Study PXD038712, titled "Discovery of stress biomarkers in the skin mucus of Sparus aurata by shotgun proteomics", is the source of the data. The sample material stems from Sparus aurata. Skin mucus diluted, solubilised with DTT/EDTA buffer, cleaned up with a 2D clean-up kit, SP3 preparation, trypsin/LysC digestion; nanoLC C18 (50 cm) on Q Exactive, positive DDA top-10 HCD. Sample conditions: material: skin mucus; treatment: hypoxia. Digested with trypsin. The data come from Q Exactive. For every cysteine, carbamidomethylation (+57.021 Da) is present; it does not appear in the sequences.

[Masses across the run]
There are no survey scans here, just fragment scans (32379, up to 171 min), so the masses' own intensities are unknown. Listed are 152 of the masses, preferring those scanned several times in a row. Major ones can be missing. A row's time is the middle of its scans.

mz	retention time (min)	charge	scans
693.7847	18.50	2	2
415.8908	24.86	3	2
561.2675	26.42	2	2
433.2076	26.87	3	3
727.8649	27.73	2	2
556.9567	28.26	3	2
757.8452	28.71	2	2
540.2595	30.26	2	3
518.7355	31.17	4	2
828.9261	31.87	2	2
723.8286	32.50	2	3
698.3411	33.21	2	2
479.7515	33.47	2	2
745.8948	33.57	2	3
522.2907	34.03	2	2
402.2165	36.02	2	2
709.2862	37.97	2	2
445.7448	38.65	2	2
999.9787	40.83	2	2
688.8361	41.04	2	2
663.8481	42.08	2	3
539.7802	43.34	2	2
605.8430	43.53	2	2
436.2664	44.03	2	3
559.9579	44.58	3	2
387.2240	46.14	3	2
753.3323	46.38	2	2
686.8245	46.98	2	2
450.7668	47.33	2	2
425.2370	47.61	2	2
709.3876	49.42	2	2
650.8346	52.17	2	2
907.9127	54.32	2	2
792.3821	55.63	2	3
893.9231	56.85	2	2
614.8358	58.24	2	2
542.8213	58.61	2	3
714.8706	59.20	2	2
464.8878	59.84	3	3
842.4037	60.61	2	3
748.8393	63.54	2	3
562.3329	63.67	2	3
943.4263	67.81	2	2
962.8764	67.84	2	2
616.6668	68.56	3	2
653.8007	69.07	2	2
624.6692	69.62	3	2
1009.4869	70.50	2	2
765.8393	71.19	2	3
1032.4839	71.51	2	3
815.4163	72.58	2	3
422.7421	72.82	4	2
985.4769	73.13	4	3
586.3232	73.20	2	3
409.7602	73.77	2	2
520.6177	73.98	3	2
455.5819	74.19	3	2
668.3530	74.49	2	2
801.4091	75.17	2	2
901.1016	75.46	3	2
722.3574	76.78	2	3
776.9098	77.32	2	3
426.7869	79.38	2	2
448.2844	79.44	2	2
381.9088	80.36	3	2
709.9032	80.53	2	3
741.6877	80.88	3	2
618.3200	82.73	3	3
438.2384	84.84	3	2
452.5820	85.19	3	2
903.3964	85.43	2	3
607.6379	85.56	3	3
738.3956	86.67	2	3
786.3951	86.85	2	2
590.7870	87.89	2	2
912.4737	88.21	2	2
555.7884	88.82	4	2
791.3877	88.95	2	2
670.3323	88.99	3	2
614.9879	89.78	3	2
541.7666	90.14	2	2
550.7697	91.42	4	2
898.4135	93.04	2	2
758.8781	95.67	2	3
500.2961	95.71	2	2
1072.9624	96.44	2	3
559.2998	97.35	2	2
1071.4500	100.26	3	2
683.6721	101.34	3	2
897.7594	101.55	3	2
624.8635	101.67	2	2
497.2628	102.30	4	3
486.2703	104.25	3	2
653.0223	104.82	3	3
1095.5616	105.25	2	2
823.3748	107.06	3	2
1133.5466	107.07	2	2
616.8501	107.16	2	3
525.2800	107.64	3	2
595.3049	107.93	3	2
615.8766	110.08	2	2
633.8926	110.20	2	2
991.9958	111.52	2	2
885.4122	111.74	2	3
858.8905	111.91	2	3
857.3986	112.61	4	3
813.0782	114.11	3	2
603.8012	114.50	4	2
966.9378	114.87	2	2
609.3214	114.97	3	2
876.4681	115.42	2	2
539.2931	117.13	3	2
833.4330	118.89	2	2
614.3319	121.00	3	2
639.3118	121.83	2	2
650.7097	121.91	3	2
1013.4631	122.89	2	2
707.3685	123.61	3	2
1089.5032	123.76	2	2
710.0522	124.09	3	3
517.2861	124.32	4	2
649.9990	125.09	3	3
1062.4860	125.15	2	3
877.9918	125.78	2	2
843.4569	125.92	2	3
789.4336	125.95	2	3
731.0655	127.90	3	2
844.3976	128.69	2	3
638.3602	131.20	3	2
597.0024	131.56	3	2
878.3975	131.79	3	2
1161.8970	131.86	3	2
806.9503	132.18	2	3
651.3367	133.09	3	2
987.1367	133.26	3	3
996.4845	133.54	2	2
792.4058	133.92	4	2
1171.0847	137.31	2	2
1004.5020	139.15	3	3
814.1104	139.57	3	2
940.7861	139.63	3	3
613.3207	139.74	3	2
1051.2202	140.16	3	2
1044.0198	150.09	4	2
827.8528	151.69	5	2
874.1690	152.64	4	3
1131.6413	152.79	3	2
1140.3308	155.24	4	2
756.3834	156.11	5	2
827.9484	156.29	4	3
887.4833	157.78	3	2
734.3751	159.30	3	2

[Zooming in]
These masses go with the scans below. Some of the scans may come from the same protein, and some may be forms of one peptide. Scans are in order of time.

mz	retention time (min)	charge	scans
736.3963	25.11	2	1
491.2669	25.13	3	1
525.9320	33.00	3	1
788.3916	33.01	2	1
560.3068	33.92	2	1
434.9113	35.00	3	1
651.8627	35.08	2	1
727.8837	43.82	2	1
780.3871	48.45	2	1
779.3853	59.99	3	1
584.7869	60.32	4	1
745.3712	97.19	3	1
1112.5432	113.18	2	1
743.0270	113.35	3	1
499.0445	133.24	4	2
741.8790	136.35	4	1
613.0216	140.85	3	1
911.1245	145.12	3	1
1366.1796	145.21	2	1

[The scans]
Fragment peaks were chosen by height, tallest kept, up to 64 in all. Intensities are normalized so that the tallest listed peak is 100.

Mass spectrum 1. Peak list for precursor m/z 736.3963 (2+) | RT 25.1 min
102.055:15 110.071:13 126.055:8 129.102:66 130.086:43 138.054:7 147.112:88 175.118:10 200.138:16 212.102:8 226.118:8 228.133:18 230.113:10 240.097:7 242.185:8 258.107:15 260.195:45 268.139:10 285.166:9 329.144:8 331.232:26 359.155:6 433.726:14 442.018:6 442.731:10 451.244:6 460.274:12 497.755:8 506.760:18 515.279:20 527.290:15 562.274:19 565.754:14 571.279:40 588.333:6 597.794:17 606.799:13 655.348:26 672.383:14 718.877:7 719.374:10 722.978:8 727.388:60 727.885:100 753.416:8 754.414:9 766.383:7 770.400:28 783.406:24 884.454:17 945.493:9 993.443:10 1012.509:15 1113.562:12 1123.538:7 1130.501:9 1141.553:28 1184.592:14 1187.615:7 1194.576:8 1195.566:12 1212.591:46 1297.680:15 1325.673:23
Assigned peaks:
* 147.112 = y1 +K
* 260.195 = y2 +L
* 331.232 = y3 +A
* 460.274 = y4 +E
* 588.333 = y5 +Q
* 945.493 = y8 +QQT
* 1187.615 = y10 +EI
* 285.166 = b2 +QR
* 527.290 = b4 +EI
* 655.348 = b5 +Q
* 783.406 = b6 +Q
* 884.454 = b7 +T
* 442.731 = b7^2+
* 1012.509 = b8 +Q
* 506.760 = b8^2+
* 1141.553 = b9 +E
* 571.279 = b9^2+
* 1212.591 = b10 +A
* 606.799 = b10^2+
* 1325.673 = b11 +L
* 129.102 = y1-H2O
* 130.086 = y1-NH3
* 242.185 = y2-H2O
* 268.139 = b2-NH3
* 766.383 = b6-NH3
* 433.726 = b7-H2O^2+
* 497.755 = b8-H2O^2+
* 1123.538 = b9-H2O
* 562.274 = b9-H2O^2+
* 1194.576 = b10-H2O
* 1195.566 = b10-NH3
* 597.794 = b10-H2O^2+
* 1113.562 = a9
* 1184.592 = a10
* 1297.680 = a11
* 727.388 = prec-H2O^2+
* 727.885 = prec-NH3^2+
* 212.102 = QT-H2O internal
* 230.113 = QT internal
* 240.097 = QE-H2O internal
* 258.107 = QE internal
* 329.144 = QEA internal
* 359.155 = TQE internal
* 102.055 = imm E
Suggested sequence: QREIQQTQEALK
Assignment confidence: 0.99
Protein: a variant or close relative of Uncharacterized LOC115592679 (LOC115592679, A0A671VMY3)

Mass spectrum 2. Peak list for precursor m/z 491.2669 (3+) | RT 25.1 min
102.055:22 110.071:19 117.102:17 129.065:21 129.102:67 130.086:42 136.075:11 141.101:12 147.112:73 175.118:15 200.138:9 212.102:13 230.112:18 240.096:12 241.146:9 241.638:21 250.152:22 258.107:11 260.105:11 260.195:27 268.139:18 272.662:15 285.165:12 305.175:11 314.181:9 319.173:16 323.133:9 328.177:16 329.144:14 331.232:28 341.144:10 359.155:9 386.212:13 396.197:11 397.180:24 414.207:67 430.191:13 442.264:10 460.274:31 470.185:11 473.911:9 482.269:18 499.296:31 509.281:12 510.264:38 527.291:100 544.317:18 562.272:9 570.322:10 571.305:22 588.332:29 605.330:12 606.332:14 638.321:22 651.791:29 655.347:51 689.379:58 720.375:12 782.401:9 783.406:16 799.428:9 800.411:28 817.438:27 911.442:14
Same neutral mass as scan 1, in a different charge state and at about the same time. Shared peaks include that scan's b4, b5, b6, y1, y2, y3, y4 and y5.
Assigned peaks:
* 147.112 = y1 +K
* 260.195 = y2 +L
* 331.232 = y3 +A
* 460.274 = y4 +E
* 588.332 = y5 +Q
* 689.379 = y6 +T
* 817.438 = y7 +Q
* 285.165 = b2 +QR
* 414.207 = b3 +E
* 527.291 = b4 +I
* 655.347 = b5 +Q
* 328.177 = b5^2+
* 783.406 = b6 +Q
* 129.102 = y1-H2O
* 130.086 = y1-NH3
* 442.264 = y4-H2O
* 570.322 = y5-H2O
* 571.305 = y5-NH3
* 799.428 = y7-H2O
* 800.411 = y7-NH3
* 268.139 = b2-NH3
* 396.197 = b3-H2O
* 397.180 = b3-NH3
* 509.281 = b4-H2O
* 510.264 = b4-NH3
* 638.321 = b5-NH3
* 319.173 = b5-H2O^2+
* 562.272 = b9-H2O^2+
* 386.212 = a3
* 499.296 = a4
* 212.102 = QT-H2O internal
* 230.112 = QT internal
* 240.096 = QE-H2O internal
* 258.107 = QE internal
* 329.144 = QEA internal
* 341.144 = TQE-H2O internal
* 359.155 = TQE internal
* 430.191 = TQEA internal
* 102.055 = imm E
Suggested sequence: QREIQQTQEALK
Assignment confidence: 0.99
Protein: a variant or close relative of Uncharacterized LOC115592679 (LOC115592679, A0A671VMY3)

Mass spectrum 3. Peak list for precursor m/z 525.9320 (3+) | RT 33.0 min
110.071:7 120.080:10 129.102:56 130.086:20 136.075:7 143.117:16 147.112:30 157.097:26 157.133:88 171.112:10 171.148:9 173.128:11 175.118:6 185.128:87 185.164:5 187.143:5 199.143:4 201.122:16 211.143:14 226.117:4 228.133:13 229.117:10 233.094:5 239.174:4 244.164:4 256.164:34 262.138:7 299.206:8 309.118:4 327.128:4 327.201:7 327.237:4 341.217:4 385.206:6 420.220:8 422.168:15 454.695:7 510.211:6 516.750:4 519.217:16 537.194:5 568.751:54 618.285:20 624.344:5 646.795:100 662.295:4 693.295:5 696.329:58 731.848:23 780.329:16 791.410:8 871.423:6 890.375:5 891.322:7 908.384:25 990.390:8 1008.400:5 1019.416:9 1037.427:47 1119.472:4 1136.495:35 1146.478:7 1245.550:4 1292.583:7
Assigned peaks:
* 147.112 = y1 +K
* 262.138 = y2 +D
* 422.168 = y3 +C
* 537.194 = y4 +D
* 693.295 = y5 +R
* 780.329 = y6 +S
* 908.384 = y7 +Q
* 454.695 = y7^2+
* 1037.427 = y8 +E
* 519.217 = y8^2+
* 1136.495 = y9 +V
* 568.751 = y9^2+
* 618.285 = y10^2+ +V
* 1292.583 = y11 +G
* 646.795 = y11^2+
* 696.329 = y12^2+ +V
* 731.848 = y13^2+ +A
* 185.128 = b2 +LA
* 341.217 = b4 +VG
* 129.102 = y1-H2O
* 130.086 = y1-NH3
* 890.375 = y7-H2O
* 1019.416 = y8-H2O
* 510.211 = y8-H2O^2+
* 1119.472 = y9-NH3
* 157.133 = a2
* 143.117 = AV-CO internal
* 157.097 = VG internal
* 171.112 = AV internal
* 171.148 = VV-CO internal
* 199.143 = VV internal
* 201.122 = VE-CO internal
* 228.133 = AVG internal
* 229.117 = VE internal
* 256.164 = VGV internal
* 327.201 = AVGV internal
* 385.206 = GVVE internal
Suggested sequence: LAVGVVEQSRDCDK
Assignment confidence: 0.99
Protein: Bryoporin-like (LOC115574957, A0A671XS76)

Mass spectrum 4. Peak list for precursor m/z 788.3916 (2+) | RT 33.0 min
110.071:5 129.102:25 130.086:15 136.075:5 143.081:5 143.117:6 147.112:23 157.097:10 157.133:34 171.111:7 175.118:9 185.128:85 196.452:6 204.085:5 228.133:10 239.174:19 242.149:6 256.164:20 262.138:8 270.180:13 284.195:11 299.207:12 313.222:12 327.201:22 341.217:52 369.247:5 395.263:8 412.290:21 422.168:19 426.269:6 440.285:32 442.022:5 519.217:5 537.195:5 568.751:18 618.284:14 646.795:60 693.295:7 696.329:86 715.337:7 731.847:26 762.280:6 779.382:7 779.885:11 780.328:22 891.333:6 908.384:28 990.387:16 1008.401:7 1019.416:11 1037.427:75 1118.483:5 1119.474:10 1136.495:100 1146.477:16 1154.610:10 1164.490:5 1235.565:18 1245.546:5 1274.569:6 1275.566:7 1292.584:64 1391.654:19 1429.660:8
Same neutral mass as scan 3, in a different charge state and at about the same time. Recurring here: scan 3's y8^2+, y9, y9^2+, y10^2+, y11, y11^2+, y12^2+ and y13^2+.
Assigned peaks:
* 147.112 = y1 +K
* 262.138 = y2 +D
* 422.168 = y3 +C
* 537.195 = y4 +D
* 693.295 = y5 +R
* 780.328 = y6 +S
* 908.384 = y7 +Q
* 1037.427 = y8 +E
* 519.217 = y8^2+
* 1136.495 = y9 +V
* 568.751 = y9^2+
* 1235.565 = y10 +V
* 618.284 = y10^2+
* 1292.584 = y11 +G
* 646.795 = y11^2+
* 1391.654 = y12 +V
* 696.329 = y12^2+
* 731.847 = y13^2+ +A
* 185.128 = b2 +LA
* 284.195 = b3 +V
* 341.217 = b4 +G
* 440.285 = b5 +V
* 1154.610 = b11
* 1429.660 = b13 +CD
* 715.337 = b13^2+
* 129.102 = y1-H2O
* 130.086 = y1-NH3
* 1019.416 = y8-H2O
* 1118.483 = y9-H2O
* 1119.474 = y9-NH3
* 1274.569 = y11-H2O
* 1275.566 = y11-NH3
* 157.133 = a2
* 313.222 = a4
* 412.290 = a5
* 779.382 = prec-H2O^2+
* 143.117 = AV-CO internal
* 157.097 = VG internal
* 171.111 = AV internal
* 228.133 = AVG internal
* 256.164 = VGV internal
* 327.201 = AVGV internal
* 779.885 = prec-H2O^2+ isotope
Suggested sequence: LAVGVVEQSRDCDK
Assignment confidence: 0.99
Protein: Bryoporin-like (LOC115574957, A0A671XS76)

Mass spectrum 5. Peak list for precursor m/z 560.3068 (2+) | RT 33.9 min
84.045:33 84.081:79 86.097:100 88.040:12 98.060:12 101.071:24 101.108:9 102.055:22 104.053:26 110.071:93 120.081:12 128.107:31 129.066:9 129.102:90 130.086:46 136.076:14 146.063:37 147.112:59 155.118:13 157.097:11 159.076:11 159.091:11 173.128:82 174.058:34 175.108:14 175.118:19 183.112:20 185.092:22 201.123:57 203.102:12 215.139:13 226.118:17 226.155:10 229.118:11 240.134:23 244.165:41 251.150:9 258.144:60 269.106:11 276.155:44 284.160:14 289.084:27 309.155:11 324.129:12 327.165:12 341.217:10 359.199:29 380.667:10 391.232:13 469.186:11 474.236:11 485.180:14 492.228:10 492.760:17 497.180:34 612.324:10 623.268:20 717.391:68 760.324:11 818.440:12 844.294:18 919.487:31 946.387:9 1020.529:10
Assigned peaks:
* 147.112 = y1 +K
* 244.165 = y2 +P
* 391.232 = y3 +F
* 717.391 = y6 +PQT
* 359.199 = y6^2+
* 818.440 = y7 +T
* 919.487 = y8 +T
* 1020.529 = y9 +T
* 201.123 = b2 +VT
* 129.102 = y1-H2O
* 130.086 = y1-NH3
* 226.155 = y2-H2O
* 183.112 = b2-H2O
* 284.160 = b3-H2O
* 173.128 = a2
* 309.155 = TPQ-H2O internal
* 327.165 = TPQ internal
* 474.236 = PQTF internal
* 84.045 = imm Q-NH3
* 84.081 = imm K-NH3
* 101.071 = imm Q
* 101.108 = imm K
* 120.081 = imm F
Suggested sequence: VTTTPQTFPK
Assignment confidence: 0.99
Protein: Nucleolar and coiled-body phosphoprotein 1 (nolc1, A0A671YKV0)

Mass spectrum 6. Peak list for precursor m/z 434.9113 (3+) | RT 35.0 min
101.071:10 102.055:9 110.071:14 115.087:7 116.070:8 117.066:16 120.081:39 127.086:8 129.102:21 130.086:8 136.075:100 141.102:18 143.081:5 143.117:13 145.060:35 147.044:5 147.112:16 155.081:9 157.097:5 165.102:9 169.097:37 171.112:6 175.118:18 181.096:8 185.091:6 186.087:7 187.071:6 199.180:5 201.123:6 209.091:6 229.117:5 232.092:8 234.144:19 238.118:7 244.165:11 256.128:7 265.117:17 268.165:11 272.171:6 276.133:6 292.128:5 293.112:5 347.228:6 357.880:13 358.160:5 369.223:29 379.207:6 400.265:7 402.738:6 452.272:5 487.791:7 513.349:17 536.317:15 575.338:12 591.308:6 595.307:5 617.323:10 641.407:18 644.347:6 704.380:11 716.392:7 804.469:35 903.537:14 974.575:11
Assigned peaks:
* 147.112 = y1 +K
* 244.165 = y2 +P
* 400.265 = y3 +R
* 513.349 = y4 +L
* 641.407 = y5 +Q
* 804.469 = y6 +Y
* 402.738 = y6^2+
* 903.537 = y7 +V
* 452.272 = y7^2+
* 974.575 = y8 +A
* 487.791 = y8^2+
* 536.317 = y9^2+ +P
* 357.880 = y9^3+
* 145.060 = b2 +SG
* 232.092 = b3 +S
* 129.102 = y1-H2O
* 130.086 = y1-NH3
* 117.066 = a2
* 141.102 = PA-CO internal
* 143.117 = AV-CO internal
* 157.097 = SP-CO internal
* 169.097 = PA internal
* 171.112 = AV internal
* 185.091 = SP internal
* 238.118 = SPA-H2O internal
* 256.128 = SPA internal
* 268.165 = PAV internal
* 292.128 = YQ internal
* 101.071 = imm Q
* 136.075 = imm Y
Suggested sequence: SGSPAVYQLRPK
Assignment confidence: 0.99
Protein: Uncharacterized LOC115592679 (LOC115592679, A0A671VMY3)

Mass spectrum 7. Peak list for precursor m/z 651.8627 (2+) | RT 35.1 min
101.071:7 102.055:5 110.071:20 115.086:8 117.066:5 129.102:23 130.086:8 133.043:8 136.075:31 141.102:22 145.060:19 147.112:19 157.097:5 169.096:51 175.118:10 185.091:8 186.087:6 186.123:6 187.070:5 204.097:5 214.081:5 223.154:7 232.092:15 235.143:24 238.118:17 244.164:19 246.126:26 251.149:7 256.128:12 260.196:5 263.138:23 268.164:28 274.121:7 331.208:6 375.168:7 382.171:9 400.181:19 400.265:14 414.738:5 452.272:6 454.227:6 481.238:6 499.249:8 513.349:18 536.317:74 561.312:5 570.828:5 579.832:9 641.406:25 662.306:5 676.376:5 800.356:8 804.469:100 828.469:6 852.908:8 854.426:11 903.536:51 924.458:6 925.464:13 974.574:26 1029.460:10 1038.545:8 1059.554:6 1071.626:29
The same neutral mass as scan 6, in a different charge state and at about the same time. The peaks in common include that scan's y3, y4, y5, y6, y7, y7^2+, y8 and y9^2+.
Assigned peaks:
* 147.112 = y1 +K
* 244.164 = y2 +P
* 400.265 = y3 +R
* 513.349 = y4 +L
* 641.406 = y5 +Q
* 804.469 = y6 +Y
* 903.536 = y7 +V
* 452.272 = y7^2+
* 974.574 = y8 +A
* 1071.626 = y9 +P
* 536.317 = y9^2+
* 579.832 = y10^2+ +S
* 145.060 = b2 +SG
* 232.092 = b3 +S
* 400.181 = b5 +PA
* 499.249 = b6 +V
* 662.306 = b7 +Y
* 1059.554 = b10 +QLR
* 129.102 = y1-H2O
* 130.086 = y1-NH3
* 570.828 = y10-H2O^2+
* 214.081 = b3-H2O
* 382.171 = b5-H2O
* 481.238 = b6-H2O
* 117.066 = a2
* 204.097 = a3
* 141.102 = PA-CO internal
* 157.097 = SP-CO internal
* 169.096 = PA internal
* 185.091 = SP internal
* 235.143 = VY-CO internal
* 238.118 = SPA-H2O internal
* 256.128 = SPA internal
* 263.138 = VY internal
* 268.164 = PAV internal
* 561.312 = YQLR internal
* 101.071 = imm Q
* 136.075 = imm Y
Suggested sequence: SGSPAVYQLRPK
Assignment confidence: 0.99
Protein: Uncharacterized LOC115592679 (LOC115592679, A0A671VMY3)

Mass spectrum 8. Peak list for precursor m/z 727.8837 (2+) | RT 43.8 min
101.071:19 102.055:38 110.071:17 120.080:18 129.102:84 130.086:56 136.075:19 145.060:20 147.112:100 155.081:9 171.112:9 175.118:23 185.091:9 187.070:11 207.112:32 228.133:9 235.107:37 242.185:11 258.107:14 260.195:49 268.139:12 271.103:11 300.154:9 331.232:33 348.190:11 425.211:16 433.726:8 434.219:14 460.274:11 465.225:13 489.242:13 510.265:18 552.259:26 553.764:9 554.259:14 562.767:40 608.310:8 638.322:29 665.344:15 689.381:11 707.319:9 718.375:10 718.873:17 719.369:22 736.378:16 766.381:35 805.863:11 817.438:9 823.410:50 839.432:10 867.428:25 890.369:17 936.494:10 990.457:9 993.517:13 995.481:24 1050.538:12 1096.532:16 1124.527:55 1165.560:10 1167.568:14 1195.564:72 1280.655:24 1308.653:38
Relative to scan 1, the neutral mass is about 17.03 Da lighter. Recurring here: that scan's y1, y2, y3 and y4. Shifted by that mass: scan 1's b2 to 268.139, b4 to 510.265, b5 to 638.322, b6 to 766.381, b7 to 867.428.
Assigned peaks:
* 147.112 = y1 +K
* 260.195 = y2 +L
* 331.232 = y3 +A
* 460.274 = y4 +E
* 689.381 = y6 +TQ
* 817.438 = y7 +Q
* 268.139 = b2 +[Gln->pyro-Glu]-QR
* 510.265 = b4 +EI
* 638.322 = b5 +Q
* 766.381 = b6 +Q
* 867.428 = b7 +T
* 434.219 = b7^2+
* 995.481 = b8 +Q
* 1124.527 = b9 +E
* 562.767 = b9^2+
* 1195.564 = b10 +A
* 1308.653 = b11 +L
* 129.102 = y1-H2O
* 130.086 = y1-NH3
* 242.185 = y2-H2O
* 425.211 = b7-H2O^2+
* 489.242 = b8-H2O^2+
* 553.764 = b9-H2O^2+
* 554.259 = b9-NH3^2+
* 839.432 = a7
* 1096.532 = a9
* 1167.568 = a10
* 1280.655 = a11
* 718.873 = prec-H2O^2+
* 719.369 = prec-NH3^2+
* 258.107 = QE internal
* 101.071 = imm Q
* 102.055 = imm E
Suggested sequence: [Gln->pyro-Glu]-QREIQQTQEALK
Assignment confidence: 0.99
Protein: a variant or close relative of Uncharacterized LOC115592679 (LOC115592679, A0A671VMY3)

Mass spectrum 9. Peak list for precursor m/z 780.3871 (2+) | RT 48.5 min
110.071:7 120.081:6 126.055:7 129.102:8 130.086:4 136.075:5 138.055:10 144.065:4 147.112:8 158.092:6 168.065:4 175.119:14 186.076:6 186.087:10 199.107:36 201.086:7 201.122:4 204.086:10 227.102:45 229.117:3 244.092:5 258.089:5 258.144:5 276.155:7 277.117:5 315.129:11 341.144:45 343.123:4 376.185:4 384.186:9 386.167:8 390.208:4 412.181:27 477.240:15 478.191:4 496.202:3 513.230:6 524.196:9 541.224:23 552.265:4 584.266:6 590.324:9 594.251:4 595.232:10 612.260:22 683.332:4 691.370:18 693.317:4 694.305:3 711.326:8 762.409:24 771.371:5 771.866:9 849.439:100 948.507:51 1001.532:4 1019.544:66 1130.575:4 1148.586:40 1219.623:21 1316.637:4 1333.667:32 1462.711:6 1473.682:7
Assigned peaks:
* 175.119 = y1 +R
* 390.208 = y3 +TN
* 477.240 = y4 +S
* 590.324 = y5 +L
* 691.370 = y6 +T
* 762.409 = y7 +A
* 849.439 = y8 +S
* 948.507 = y9 +V
* 1019.544 = y10 +A
* 1148.586 = y11 +E
* 1219.623 = y12 +A
* 1333.667 = y13 +N
* 1462.711 = y14 +E
* 227.102 = b2 +PE
* 341.144 = b3 +N
* 412.181 = b4 +A
* 541.224 = b5 +E
* 612.260 = b6 +A
* 711.326 = b7 +V
* 158.092 = y1-NH3
* 1001.532 = y10-H2O
* 1130.575 = y11-H2O
* 1316.637 = y13-NH3
* 524.196 = b5-NH3
* 594.251 = b6-H2O
* 595.232 = b6-NH3
* 693.317 = b7-H2O
* 694.305 = b7-NH3
* 199.107 = a2
* 384.186 = a4
* 513.230 = a5
* 584.266 = a6
* 683.332 = a7
* 771.866 = prec-NH3^2+
* 186.087 = NA internal
* 201.086 = AE internal
* 201.122 = LS internal
* 244.092 = EN internal
* 258.144 = AVS internal
* 315.129 = ENA internal
* 386.167 = NAEA internal
Suggested sequence: PENAEAVSATLSTNR
Assignment confidence: 0.99
Protein: Bryoporin-like (LOC115574957, A0A671XS76)

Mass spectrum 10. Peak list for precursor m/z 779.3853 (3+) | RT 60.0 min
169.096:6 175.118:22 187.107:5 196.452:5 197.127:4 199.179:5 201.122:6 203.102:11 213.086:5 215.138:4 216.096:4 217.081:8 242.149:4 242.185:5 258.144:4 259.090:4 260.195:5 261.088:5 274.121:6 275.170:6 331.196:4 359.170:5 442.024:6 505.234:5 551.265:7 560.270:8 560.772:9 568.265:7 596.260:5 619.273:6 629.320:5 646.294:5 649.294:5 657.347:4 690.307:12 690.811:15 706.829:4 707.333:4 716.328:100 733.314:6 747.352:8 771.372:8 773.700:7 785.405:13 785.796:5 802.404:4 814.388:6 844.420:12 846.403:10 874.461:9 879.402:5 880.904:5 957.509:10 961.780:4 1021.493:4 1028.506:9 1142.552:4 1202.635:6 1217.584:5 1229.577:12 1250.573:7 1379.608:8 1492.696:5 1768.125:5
Assigned peaks:
* 175.118 = y1 +R
* 505.234 = y5
* 619.273 = y6 +N
* 716.328 = y7 +P
* 844.420 = y8 +K
* 957.509 = y9 +L
* 1217.584 = y11 +ME
* 802.404 = y15^2+
* 274.121 = b2 +IC
* 596.260 = b5 +ANH
* 733.314 = b6 +H
* 846.403 = b7 +I
* 560.270 = b10^2+ +TTA
* 1250.573 = b11 +M
* 1379.608 = b12 +E
* 690.307 = b12^2+
* 1492.696 = b13 +L
* 359.170 = y3-H2O
* 551.265 = b10-H2O^2+
* 568.265 = a5
* 773.700 = prec-NH3^3+
* 197.127 = IT-H2O internal
* 203.102 = TT internal
* 215.138 = IT internal
* 216.096 = AGS internal
* 242.185 = LK internal
* 261.088 = ME internal
* 560.772 = b10^2+ isotope
* 690.811 = b12^2+ isotope
Suggested sequence: ICANHHITTAMELKPNAGSDR
Assignment confidence: 0.90
Protein: Ran-specific GTPase-activating protein (ranbp1, A0A671YKS9)
Looks chimeric with: MAQSNGWGVMVSHR/2 at m/z 780.36, with y7 785.405, y9 1028.506, y10 1142.552, y11 1229.577

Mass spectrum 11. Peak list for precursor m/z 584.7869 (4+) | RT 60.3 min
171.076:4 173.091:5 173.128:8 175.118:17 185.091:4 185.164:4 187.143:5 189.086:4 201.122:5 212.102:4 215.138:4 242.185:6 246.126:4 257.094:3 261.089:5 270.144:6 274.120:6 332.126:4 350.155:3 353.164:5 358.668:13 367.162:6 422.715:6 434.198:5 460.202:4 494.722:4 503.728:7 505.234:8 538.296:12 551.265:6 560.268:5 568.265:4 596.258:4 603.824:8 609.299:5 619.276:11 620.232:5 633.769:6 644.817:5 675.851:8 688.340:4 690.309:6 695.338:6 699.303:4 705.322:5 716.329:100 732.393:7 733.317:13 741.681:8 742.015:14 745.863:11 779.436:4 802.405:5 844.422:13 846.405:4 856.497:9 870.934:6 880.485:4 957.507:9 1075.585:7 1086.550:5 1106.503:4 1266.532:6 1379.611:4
Same neutral mass as scan 10, in a different charge state and at about the same time. Shared peaks include that scan's b12^2+, y1, y5, y6, y7, y8, y9 and y15^2+.
Assigned peaks:
* 175.118 = y1 +R
* 434.198 = y4 +GSD
* 505.234 = y5 +A
* 619.276 = y6 +N
* 716.329 = y7 +P
* 358.668 = y7^2+
* 844.422 = y8 +K
* 422.715 = y8^2+
* 957.507 = y9 +L
* 1086.550 = y10 +E
* 609.299 = y11^2+ +M
* 644.817 = y12^2+ +A
* 695.338 = y13^2+ +T
* 745.863 = y14^2+ +T
* 802.405 = y15^2+ +I
* 870.934 = y16^2+ +H
* 688.340 = y19^3+ +ANH
* 741.681 = y20^3+ +C
* 274.120 = b2 +IC
* 596.258 = b5 +ANH
* 733.317 = b6 +H
* 367.162 = b6^2+
* 846.405 = b7 +I
* 560.268 = b10^2+ +TTA
* 1379.611 = b12 +ME
* 690.309 = b12^2+
* 699.303 = y7-NH3
* 350.155 = y7-NH3^2+
* 551.265 = b10-H2O^2+
* 246.126 = a2
* 568.265 = a5
* 705.322 = a6
* 173.091 = TA internal
* 187.143 = IT-CO internal
* 212.102 = PN internal
* 215.138 = IT internal
* 242.185 = LK internal
* 261.089 = ME internal
* 332.126 = AME internal
* 460.202 = ANHH internal
* 742.015 = y20^3+ isotope
Suggested sequence: ICANHHITTAMELKPNAGSDR
Assignment confidence: 0.99
Protein: Ran-specific GTPase-activating protein (ranbp1, A0A671YKS9)

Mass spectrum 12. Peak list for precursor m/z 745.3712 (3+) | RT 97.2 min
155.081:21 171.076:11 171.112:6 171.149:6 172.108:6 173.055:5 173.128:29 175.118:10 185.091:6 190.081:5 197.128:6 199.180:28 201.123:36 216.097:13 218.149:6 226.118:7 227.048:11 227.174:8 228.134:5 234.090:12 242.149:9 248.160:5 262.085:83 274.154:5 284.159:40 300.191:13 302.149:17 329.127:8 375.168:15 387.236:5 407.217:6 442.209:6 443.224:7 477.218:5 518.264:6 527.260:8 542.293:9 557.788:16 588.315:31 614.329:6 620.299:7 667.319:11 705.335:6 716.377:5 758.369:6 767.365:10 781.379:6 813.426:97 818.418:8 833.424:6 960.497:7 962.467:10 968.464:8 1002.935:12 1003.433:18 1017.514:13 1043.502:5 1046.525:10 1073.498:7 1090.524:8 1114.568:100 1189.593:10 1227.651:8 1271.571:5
Assigned peaks:
* 190.081 = y2 +GN
* 201.123 = b2 +TV
* 443.224 = b4 +QN
* 542.293 = b5 +V
* 173.055 = y2-NH3
* 667.319 = y14-H2O^2+
* 767.365 = y17-NH3^2+
* 173.128 = a2
Suggested sequence: TVQNVAAGAATSAAQGAFGRSQGN
Assignment confidence: 0.60
Protein: Secretory carrier-associated membrane protein (SCAMP2, A0A671UKU8), if the peptide is right
Looks chimeric with: TCLPGFPGAPCAIK/2 at m/z 744.87, with b2 262.085, b3 375.168, y5 588.315, y7 716.377, y8 813.426, y9 960.497, y10 1017.514, y11 1114.568, y12 1227.651

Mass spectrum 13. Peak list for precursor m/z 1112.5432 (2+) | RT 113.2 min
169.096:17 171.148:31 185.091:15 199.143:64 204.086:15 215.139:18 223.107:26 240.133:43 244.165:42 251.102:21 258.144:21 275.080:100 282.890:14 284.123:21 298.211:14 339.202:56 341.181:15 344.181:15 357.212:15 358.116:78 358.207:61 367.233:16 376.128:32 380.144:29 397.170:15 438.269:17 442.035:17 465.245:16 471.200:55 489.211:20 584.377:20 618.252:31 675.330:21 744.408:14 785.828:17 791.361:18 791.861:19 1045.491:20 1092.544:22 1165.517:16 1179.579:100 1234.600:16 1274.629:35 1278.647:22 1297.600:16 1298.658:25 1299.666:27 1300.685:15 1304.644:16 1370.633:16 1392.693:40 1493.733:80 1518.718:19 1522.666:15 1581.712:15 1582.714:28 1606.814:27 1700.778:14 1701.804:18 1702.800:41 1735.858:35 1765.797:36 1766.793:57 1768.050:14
Assigned peaks:
* 244.165 = y2 +PK
* 358.207 = y3 +N
* 584.377 = y5 +LI
* 744.408 = y6 +C
* 1092.544 = y9 +ANY
* 1179.579 = y10 +S
* 1278.647 = y11 +V
* 1392.693 = y12 +N
* 1493.733 = y13 +T
* 1606.814 = y14 +I
* 1735.858 = y15 +E
* 275.080 = b2 +NC
* 376.128 = b3 +T
* 489.211 = b4 +I
* 618.252 = b5 +E
* 1045.491 = b9
* 341.181 = y3-NH3
* 358.116 = b3-H2O
* 471.200 = b4-H2O
* 215.139 = TI internal
* 240.133 = VSA-H2O internal
* 258.144 = VSA internal
* 344.181 = TIE internal
* 438.269 = LINP internal
Suggested sequence: NCTIEITNVSANYCLINPK
Assignment confidence: 0.99
Protein: Bryoporin-like (LOC115574957, A0A671XS76)

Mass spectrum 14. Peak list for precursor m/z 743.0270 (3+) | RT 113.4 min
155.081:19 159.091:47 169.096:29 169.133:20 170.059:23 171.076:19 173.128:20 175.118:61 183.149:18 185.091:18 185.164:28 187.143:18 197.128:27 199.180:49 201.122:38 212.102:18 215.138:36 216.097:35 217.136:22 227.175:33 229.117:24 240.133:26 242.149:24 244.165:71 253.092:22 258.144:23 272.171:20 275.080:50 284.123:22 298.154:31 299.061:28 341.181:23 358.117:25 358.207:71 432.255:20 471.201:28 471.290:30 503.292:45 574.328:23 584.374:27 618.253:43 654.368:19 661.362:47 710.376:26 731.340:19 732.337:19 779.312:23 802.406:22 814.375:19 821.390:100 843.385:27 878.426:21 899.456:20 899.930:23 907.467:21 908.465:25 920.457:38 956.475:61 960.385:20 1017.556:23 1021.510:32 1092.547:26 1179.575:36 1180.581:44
Assigned peaks:
* 244.165 = y2 +PK
* 358.207 = y3 +N
* 471.290 = y4 +I
* 584.374 = y5 +L
* 907.467 = y7 +YC
* 1021.510 = y8 +N
* 1092.547 = y9 +A
* 1179.575 = y10 +S
* 275.080 = b2 +NC
* 618.253 = b5 +TIE
* 731.340 = b6 +I
* 341.181 = y3-NH3
* 358.117 = b3-H2O
* 471.201 = b4-H2O
* 814.375 = b7-H2O
* 240.133 = VSA-H2O internal
* 258.144 = VSA internal
* 732.337 = b6 isotope
* 908.465 = y7 isotope
* 1180.581 = y10 isotope
Suggested sequence: NCTIEITN[Deamidated]VSANYCLINPK as its M+2 isotope
Assignment confidence: 0.80
Close rivals: NCTIEITNVSANYCLINPK as its M+3 isotope, probability 0.10
Protein: Bryoporin-like (LOC115574957, A0A671XS76)

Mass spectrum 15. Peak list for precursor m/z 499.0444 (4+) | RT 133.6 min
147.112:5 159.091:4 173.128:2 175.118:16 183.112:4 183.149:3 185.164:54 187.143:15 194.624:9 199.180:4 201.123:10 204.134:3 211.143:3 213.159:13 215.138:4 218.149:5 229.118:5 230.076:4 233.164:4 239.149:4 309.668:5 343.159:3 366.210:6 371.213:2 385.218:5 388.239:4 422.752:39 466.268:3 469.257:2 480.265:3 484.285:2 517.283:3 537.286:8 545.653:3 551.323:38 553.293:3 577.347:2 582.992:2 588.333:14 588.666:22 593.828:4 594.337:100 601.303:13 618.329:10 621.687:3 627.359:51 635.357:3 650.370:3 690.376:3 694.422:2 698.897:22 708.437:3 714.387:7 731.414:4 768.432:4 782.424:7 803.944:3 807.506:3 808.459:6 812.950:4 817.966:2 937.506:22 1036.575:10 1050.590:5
Assigned peaks:
* 175.118 = y1 +R
* 388.239 = y3 +GR
* 194.624 = y3^2+
* 517.283 = y4 +E
* 618.329 = y5 +T
* 309.668 = y5^2+
* 731.414 = y6 +L
* 366.210 = y6^2+
* 422.752 = y7^2+ +L
* 480.265 = y8^2+ +D
* 537.286 = y9^2+ +N
* 593.828 = y10^2+ +I
* 650.370 = y11^2+ +L
* 698.897 = y12^2+ +P
* 466.268 = y12^3+
* 551.323 = y14^3+ +VR
* 594.337 = y15^3+ +E
* 627.359 = y16^3+ +V
* 213.159 = b2 +LV
* 694.422 = b6
* 807.506 = b7 +L
* 371.213 = y3-NH3
* 601.303 = y5-NH3
* 714.387 = y6-NH3
* 690.376 = y12-NH3^2+
* 768.432 = y13-NH3^2+
* 817.966 = y14-NH3^2+
* 185.164 = a2
* 183.149 = PL-CO internal
* 187.143 = LT-CO internal
* 201.123 = VE-CO internal
* 211.143 = PL internal
* 215.138 = LT internal
* 229.118 = VE internal
* 230.076 = ND internal
* 343.159 = IND internal
* 385.218 = EVR internal
* 484.285 = VEVR internal
* 553.293 = PLIND internal
Suggested sequence: LVEVRPLINDLLTEGRR
Assignment confidence: 0.99
Protein: Karyopherin (importin) beta 1 (KPNB1, A0A671W3J0)

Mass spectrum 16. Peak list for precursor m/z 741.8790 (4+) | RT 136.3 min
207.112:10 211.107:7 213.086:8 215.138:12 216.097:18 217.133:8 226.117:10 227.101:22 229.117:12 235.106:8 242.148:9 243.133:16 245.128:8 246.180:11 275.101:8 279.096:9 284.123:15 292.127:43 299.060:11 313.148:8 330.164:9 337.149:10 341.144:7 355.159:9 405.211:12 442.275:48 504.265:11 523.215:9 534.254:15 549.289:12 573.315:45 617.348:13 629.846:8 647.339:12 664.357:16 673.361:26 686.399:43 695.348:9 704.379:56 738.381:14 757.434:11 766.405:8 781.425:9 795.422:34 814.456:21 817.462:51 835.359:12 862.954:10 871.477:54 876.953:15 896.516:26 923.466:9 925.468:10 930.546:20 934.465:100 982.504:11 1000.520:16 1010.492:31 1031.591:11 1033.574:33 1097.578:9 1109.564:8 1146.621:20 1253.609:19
Assigned peaks:
* 442.275 = y4
* 573.315 = y5 +M
* 686.399 = y6 +I
* 757.434 = y7 +A
* 814.456 = y8 +G
* 871.477 = y9 +G
* 1000.520 = y10 +E
* 1097.578 = y11 +P
* 549.289 = y11^2+
* 896.516 = b8
* 1033.574 = b9 +H
* 629.846 = b11^2+ +PQ
* 673.361 = b12^2+ +S
* 795.422 = b14^2+ +PF
* 876.953 = b15^2+ +Y
* 934.465 = b16^2+ +D
* 982.504 = y10-H2O
* 664.357 = b12-H2O^2+
* 925.468 = b16-H2O^2+
* 1253.609 = b23-NH3^2+
* 213.086 = DP internal
* 215.138 = LT internal
* 216.097 = QS internal
* 217.133 = PF-CO internal
* 226.117 = PQ internal
* 227.101 = PE internal
* 229.117 = LD internal
* 242.148 = GAI internal
* 245.128 = PF internal
* 279.096 = YD internal
* 284.123 = PEG internal
* 313.148 = PQS internal
* 341.144 = PEGG internal
* 523.215 = PFYD internal
Suggested sequence: IRPLTSLDHPQSPFYDPEGGAIMPVAR
Assignment confidence: 0.99
Protein: Spondin-1 (SPON1, A0A671UFC6)

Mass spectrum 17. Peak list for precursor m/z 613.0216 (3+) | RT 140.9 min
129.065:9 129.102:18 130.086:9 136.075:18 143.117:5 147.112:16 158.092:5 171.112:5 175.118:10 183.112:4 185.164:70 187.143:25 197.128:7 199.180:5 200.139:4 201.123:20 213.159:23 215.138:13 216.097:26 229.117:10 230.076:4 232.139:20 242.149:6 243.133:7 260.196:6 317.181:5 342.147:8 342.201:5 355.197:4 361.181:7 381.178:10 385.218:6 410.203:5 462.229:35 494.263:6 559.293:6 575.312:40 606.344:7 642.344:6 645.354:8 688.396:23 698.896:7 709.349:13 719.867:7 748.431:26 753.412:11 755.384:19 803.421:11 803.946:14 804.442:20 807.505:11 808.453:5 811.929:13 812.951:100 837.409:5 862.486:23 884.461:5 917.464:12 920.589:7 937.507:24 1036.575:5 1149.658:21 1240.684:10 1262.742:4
Relative to scan 15, the neutral mass is about 156.11 Da lighter. Shared peaks include scan 15's b2, b7 and y1. Moved by the same mass: scan 15's y3 to 232.139 (y2 here), y4 to 361.181 (y3 here), y5 to 462.229 (y4 here), y6 to 575.312 (y5 here).
Assigned peaks:
* 175.118 = y1 +R
* 232.139 = y2 +G
* 361.181 = y3 +E
* 462.229 = y4 +T
* 575.312 = y5 +L
* 688.396 = y6 +L
* 803.421 = y7 +D
* 917.464 = y8 +N
* 1240.684 = y11 +PLI
* 698.896 = y12^2+ +R
* 748.431 = y13^2+ +V
* 812.951 = y14^2+ +E
* 862.486 = y15^2+ +V
* 213.159 = b2 +LV
* 342.201 = b3 +E
* 807.505 = b7
* 920.589 = b8 +I
* 1149.658 = b10 +ND
* 1262.742 = b11 +L
* 158.092 = y1-NH3
* 803.946 = y14-H2O^2+
* 804.442 = y14-NH3^2+
* 185.164 = a2
* 201.123 = VE-CO internal
* 229.117 = VE internal
* 230.076 = ND internal
* 385.218 = EVR internal
Suggested sequence: LVEVRPLINDLLTEGR
Assignment confidence: 0.99
Protein: Karyopherin (importin) beta 1 (KPNB1, A0A671W3J0)
Looks chimeric with: TLQGLEIELQSQLSM[Oxidation]K/3 at m/z 611.99, with y1 147.112, b2 215.138, y3 381.178, y4 494.263, b6 642.344, y6 709.349, y7 837.409

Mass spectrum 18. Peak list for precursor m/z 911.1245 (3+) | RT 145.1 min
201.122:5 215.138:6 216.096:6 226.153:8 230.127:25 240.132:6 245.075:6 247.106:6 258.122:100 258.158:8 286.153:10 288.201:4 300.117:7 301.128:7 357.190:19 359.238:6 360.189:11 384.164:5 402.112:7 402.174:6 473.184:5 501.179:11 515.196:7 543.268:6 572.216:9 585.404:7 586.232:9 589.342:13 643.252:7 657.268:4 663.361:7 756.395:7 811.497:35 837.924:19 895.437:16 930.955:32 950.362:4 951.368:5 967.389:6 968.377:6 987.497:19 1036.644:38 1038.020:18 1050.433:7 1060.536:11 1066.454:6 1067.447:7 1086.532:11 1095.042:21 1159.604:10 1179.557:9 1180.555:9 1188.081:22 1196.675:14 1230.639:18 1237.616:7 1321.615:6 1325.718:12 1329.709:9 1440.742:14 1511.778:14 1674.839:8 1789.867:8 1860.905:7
Assigned peaks:
* 288.201 = y2 +IR
* 359.238 = y3 +A
* 585.404 = y5 +LL
* 811.497 = y7 +PE
* 1036.644 = y9 +PK
* 1196.675 = y10 +C
* 1325.718 = y11 +E
* 663.361 = y11^2+
* 1440.742 = y12 +D
* 1511.778 = y13 +A
* 756.395 = y13^2+
* 1674.839 = y14 +Y
* 837.924 = y14^2+
* 1789.867 = y15 +D
* 895.437 = y15^2+
* 1860.905 = y16 +A
* 930.955 = y16^2+
* 987.497 = y17^2+ +L
* 1038.020 = y18^2+ +T
* 1095.042 = y19^2+ +N
* 1188.081 = y20^2+ +W
* 1237.616 = y21^2+ +V
* 258.122 = b2 +AW
* 357.190 = b3 +V
* 543.268 = b4 +W
* 1086.532 = y19-NH3^2+
* 1179.557 = y20-NH3^2+
* 230.127 = a2
* 215.138 = TL internal
* 216.096 = NT internal
* 226.153 = PK internal
* 245.075 = DE internal
* 258.158 = WV-CO internal
* 286.153 = WV internal
* 301.128 = WN internal
* 384.164 = WNT-H2O internal
* 402.174 = WNT internal
Suggested sequence: AWVWNTLADYADECPKPELLAIR
Assignment confidence: 0.99
Protein: Ran-specific GTPase-activating protein (ranbp1, A0A671YKS9)

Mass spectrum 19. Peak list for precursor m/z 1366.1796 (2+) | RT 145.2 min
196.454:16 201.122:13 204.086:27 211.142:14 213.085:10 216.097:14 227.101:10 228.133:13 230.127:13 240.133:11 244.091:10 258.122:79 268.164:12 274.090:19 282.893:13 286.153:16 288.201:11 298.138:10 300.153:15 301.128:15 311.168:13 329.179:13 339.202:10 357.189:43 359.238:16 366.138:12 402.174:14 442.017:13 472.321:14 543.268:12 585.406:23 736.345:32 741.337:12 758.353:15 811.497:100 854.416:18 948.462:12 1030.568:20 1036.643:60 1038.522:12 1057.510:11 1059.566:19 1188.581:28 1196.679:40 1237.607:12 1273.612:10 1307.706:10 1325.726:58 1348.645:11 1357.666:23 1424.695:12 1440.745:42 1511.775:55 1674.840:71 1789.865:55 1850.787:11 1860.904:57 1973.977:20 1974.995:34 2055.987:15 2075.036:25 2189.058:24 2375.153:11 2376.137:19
The same neutral mass as scan 18, at another charge and at about the same time. The peaks in common include scan 18's y10, y11, y12, y13, y14, y15, y16 and y21^2+.
Assigned peaks:
* 288.201 = y2 +IR
* 359.238 = y3 +A
* 472.321 = y4 +L
* 585.406 = y5 +L
* 811.497 = y7 +PE
* 1036.643 = y9 +PK
* 1196.679 = y10 +C
* 1325.726 = y11 +E
* 1440.745 = y12 +D
* 1511.775 = y13 +A
* 1674.840 = y14 +Y
* 1789.865 = y15 +D
* 1860.904 = y16 +A
* 1973.977 = y17 +L
* 2075.036 = y18 +T
* 2189.058 = y19 +N
* 2375.153 = y20 +W
* 1237.607 = y21^2+ +V
* 258.122 = b2 +AW
* 357.189 = b3 +V
* 543.268 = b4 +W
* 758.353 = b6 +NT
* 1057.510 = b9 +LAD
* 1307.706 = y11-H2O
* 741.337 = b6-NH3
* 854.416 = b7-NH3
* 230.127 = a2
* 1357.666 = prec-NH3^2+
* 216.097 = NT internal
* 227.101 = PE internal
* 286.153 = WV internal
* 300.153 = LAD internal
* 301.128 = WN internal
* 311.168 = NTL-H2O internal
* 329.179 = NTL internal
* 402.174 = WNT internal
* 1974.995 = y17 isotope
* 2376.137 = y20 isotope
Suggested sequence: AWVWNTLADYADECPKPELLAIR
Assignment confidence: 0.99
Protein: Ran-specific GTPase-activating protein (ranbp1, A0A671YKS9)

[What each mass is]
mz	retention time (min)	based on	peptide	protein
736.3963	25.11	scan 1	QREIQQTQEALK	a variant or close relative of Uncharacterized LOC115592679 (A0A671VMY3)
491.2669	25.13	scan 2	QREIQQTQEALK	a variant or close relative of Uncharacterized LOC115592679 (A0A671VMY3)
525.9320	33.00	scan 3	LAVGVVEQSRDCDK	Bryoporin-like (A0A671XS76)
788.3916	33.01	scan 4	LAVGVVEQSRDCDK	Bryoporin-like (A0A671XS76)
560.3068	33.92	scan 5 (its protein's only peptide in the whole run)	VTTTPQTFPK	nolc1 (rests on one peptide)
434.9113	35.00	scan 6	SGSPAVYQLRPK	Uncharacterized LOC115592679 (A0A671VMY3)
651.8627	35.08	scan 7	SGSPAVYQLRPK	Uncharacterized LOC115592679 (A0A671VMY3)
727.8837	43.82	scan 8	[Gln->pyro-Glu]-QREIQQTQEALK	a variant or close relative of Uncharacterized LOC115592679 (A0A671VMY3)
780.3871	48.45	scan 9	PENAEAVSATLSTNR	Bryoporin-like (A0A671XS76)
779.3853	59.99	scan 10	ICANHHITTAMELKPNAGSDR	ranbp1
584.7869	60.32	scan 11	ICANHHITTAMELKPNAGSDR	ranbp1
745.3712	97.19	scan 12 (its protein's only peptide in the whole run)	TVQNVAAGAATSAAQGAFGRSQGN (uncertain)	SCAMP2, if the peptide is right (rests on one peptide)
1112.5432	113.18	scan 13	NCTIEITNVSANYCLINPK	Bryoporin-like (A0A671XS76)
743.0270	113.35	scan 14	NCTIEITN[Deamidated]VSANYCLINPK as its M+2 isotope (uncertain)	Bryoporin-like (A0A671XS76)
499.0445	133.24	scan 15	LVEVRPLINDLLTEGRR	KPNB1
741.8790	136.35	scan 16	IRPLTSLDHPQSPFYDPEGGAIMPVAR	SPON1
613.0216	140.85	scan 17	LVEVRPLINDLLTEGR	KPNB1
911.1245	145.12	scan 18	AWVWNTLADYADECPKPELLAIR	ranbp1
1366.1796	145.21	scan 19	AWVWNTLADYADECPKPELLAIR	ranbp1

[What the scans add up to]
- Scans 1, 2, 6, 7 and 8: 2 peptides of Uncharacterized LOC115592679 (LOC115592679, A0A671VMY3) or of its close relatives.
- Scans 3, 4, 9, 13 and 14: 3 peptides of Bryoporin-like (LOC115574957, A0A671XS76). These scans cover residues 2-35 and 108-121 of its 177 residues.
- Scans 10, 11, 18 and 19: 2 peptides of Ran-specific GTPase-activating protein (ranbp1, A0A671YKS9). These scans cover residues 94-137 of its 213 residues.
- Scans 15 and 17: 2 peptides of Karyopherin (importin) beta 1 (KPNB1, A0A671W3J0). These scans cover residues 836-852 of its 876 residues.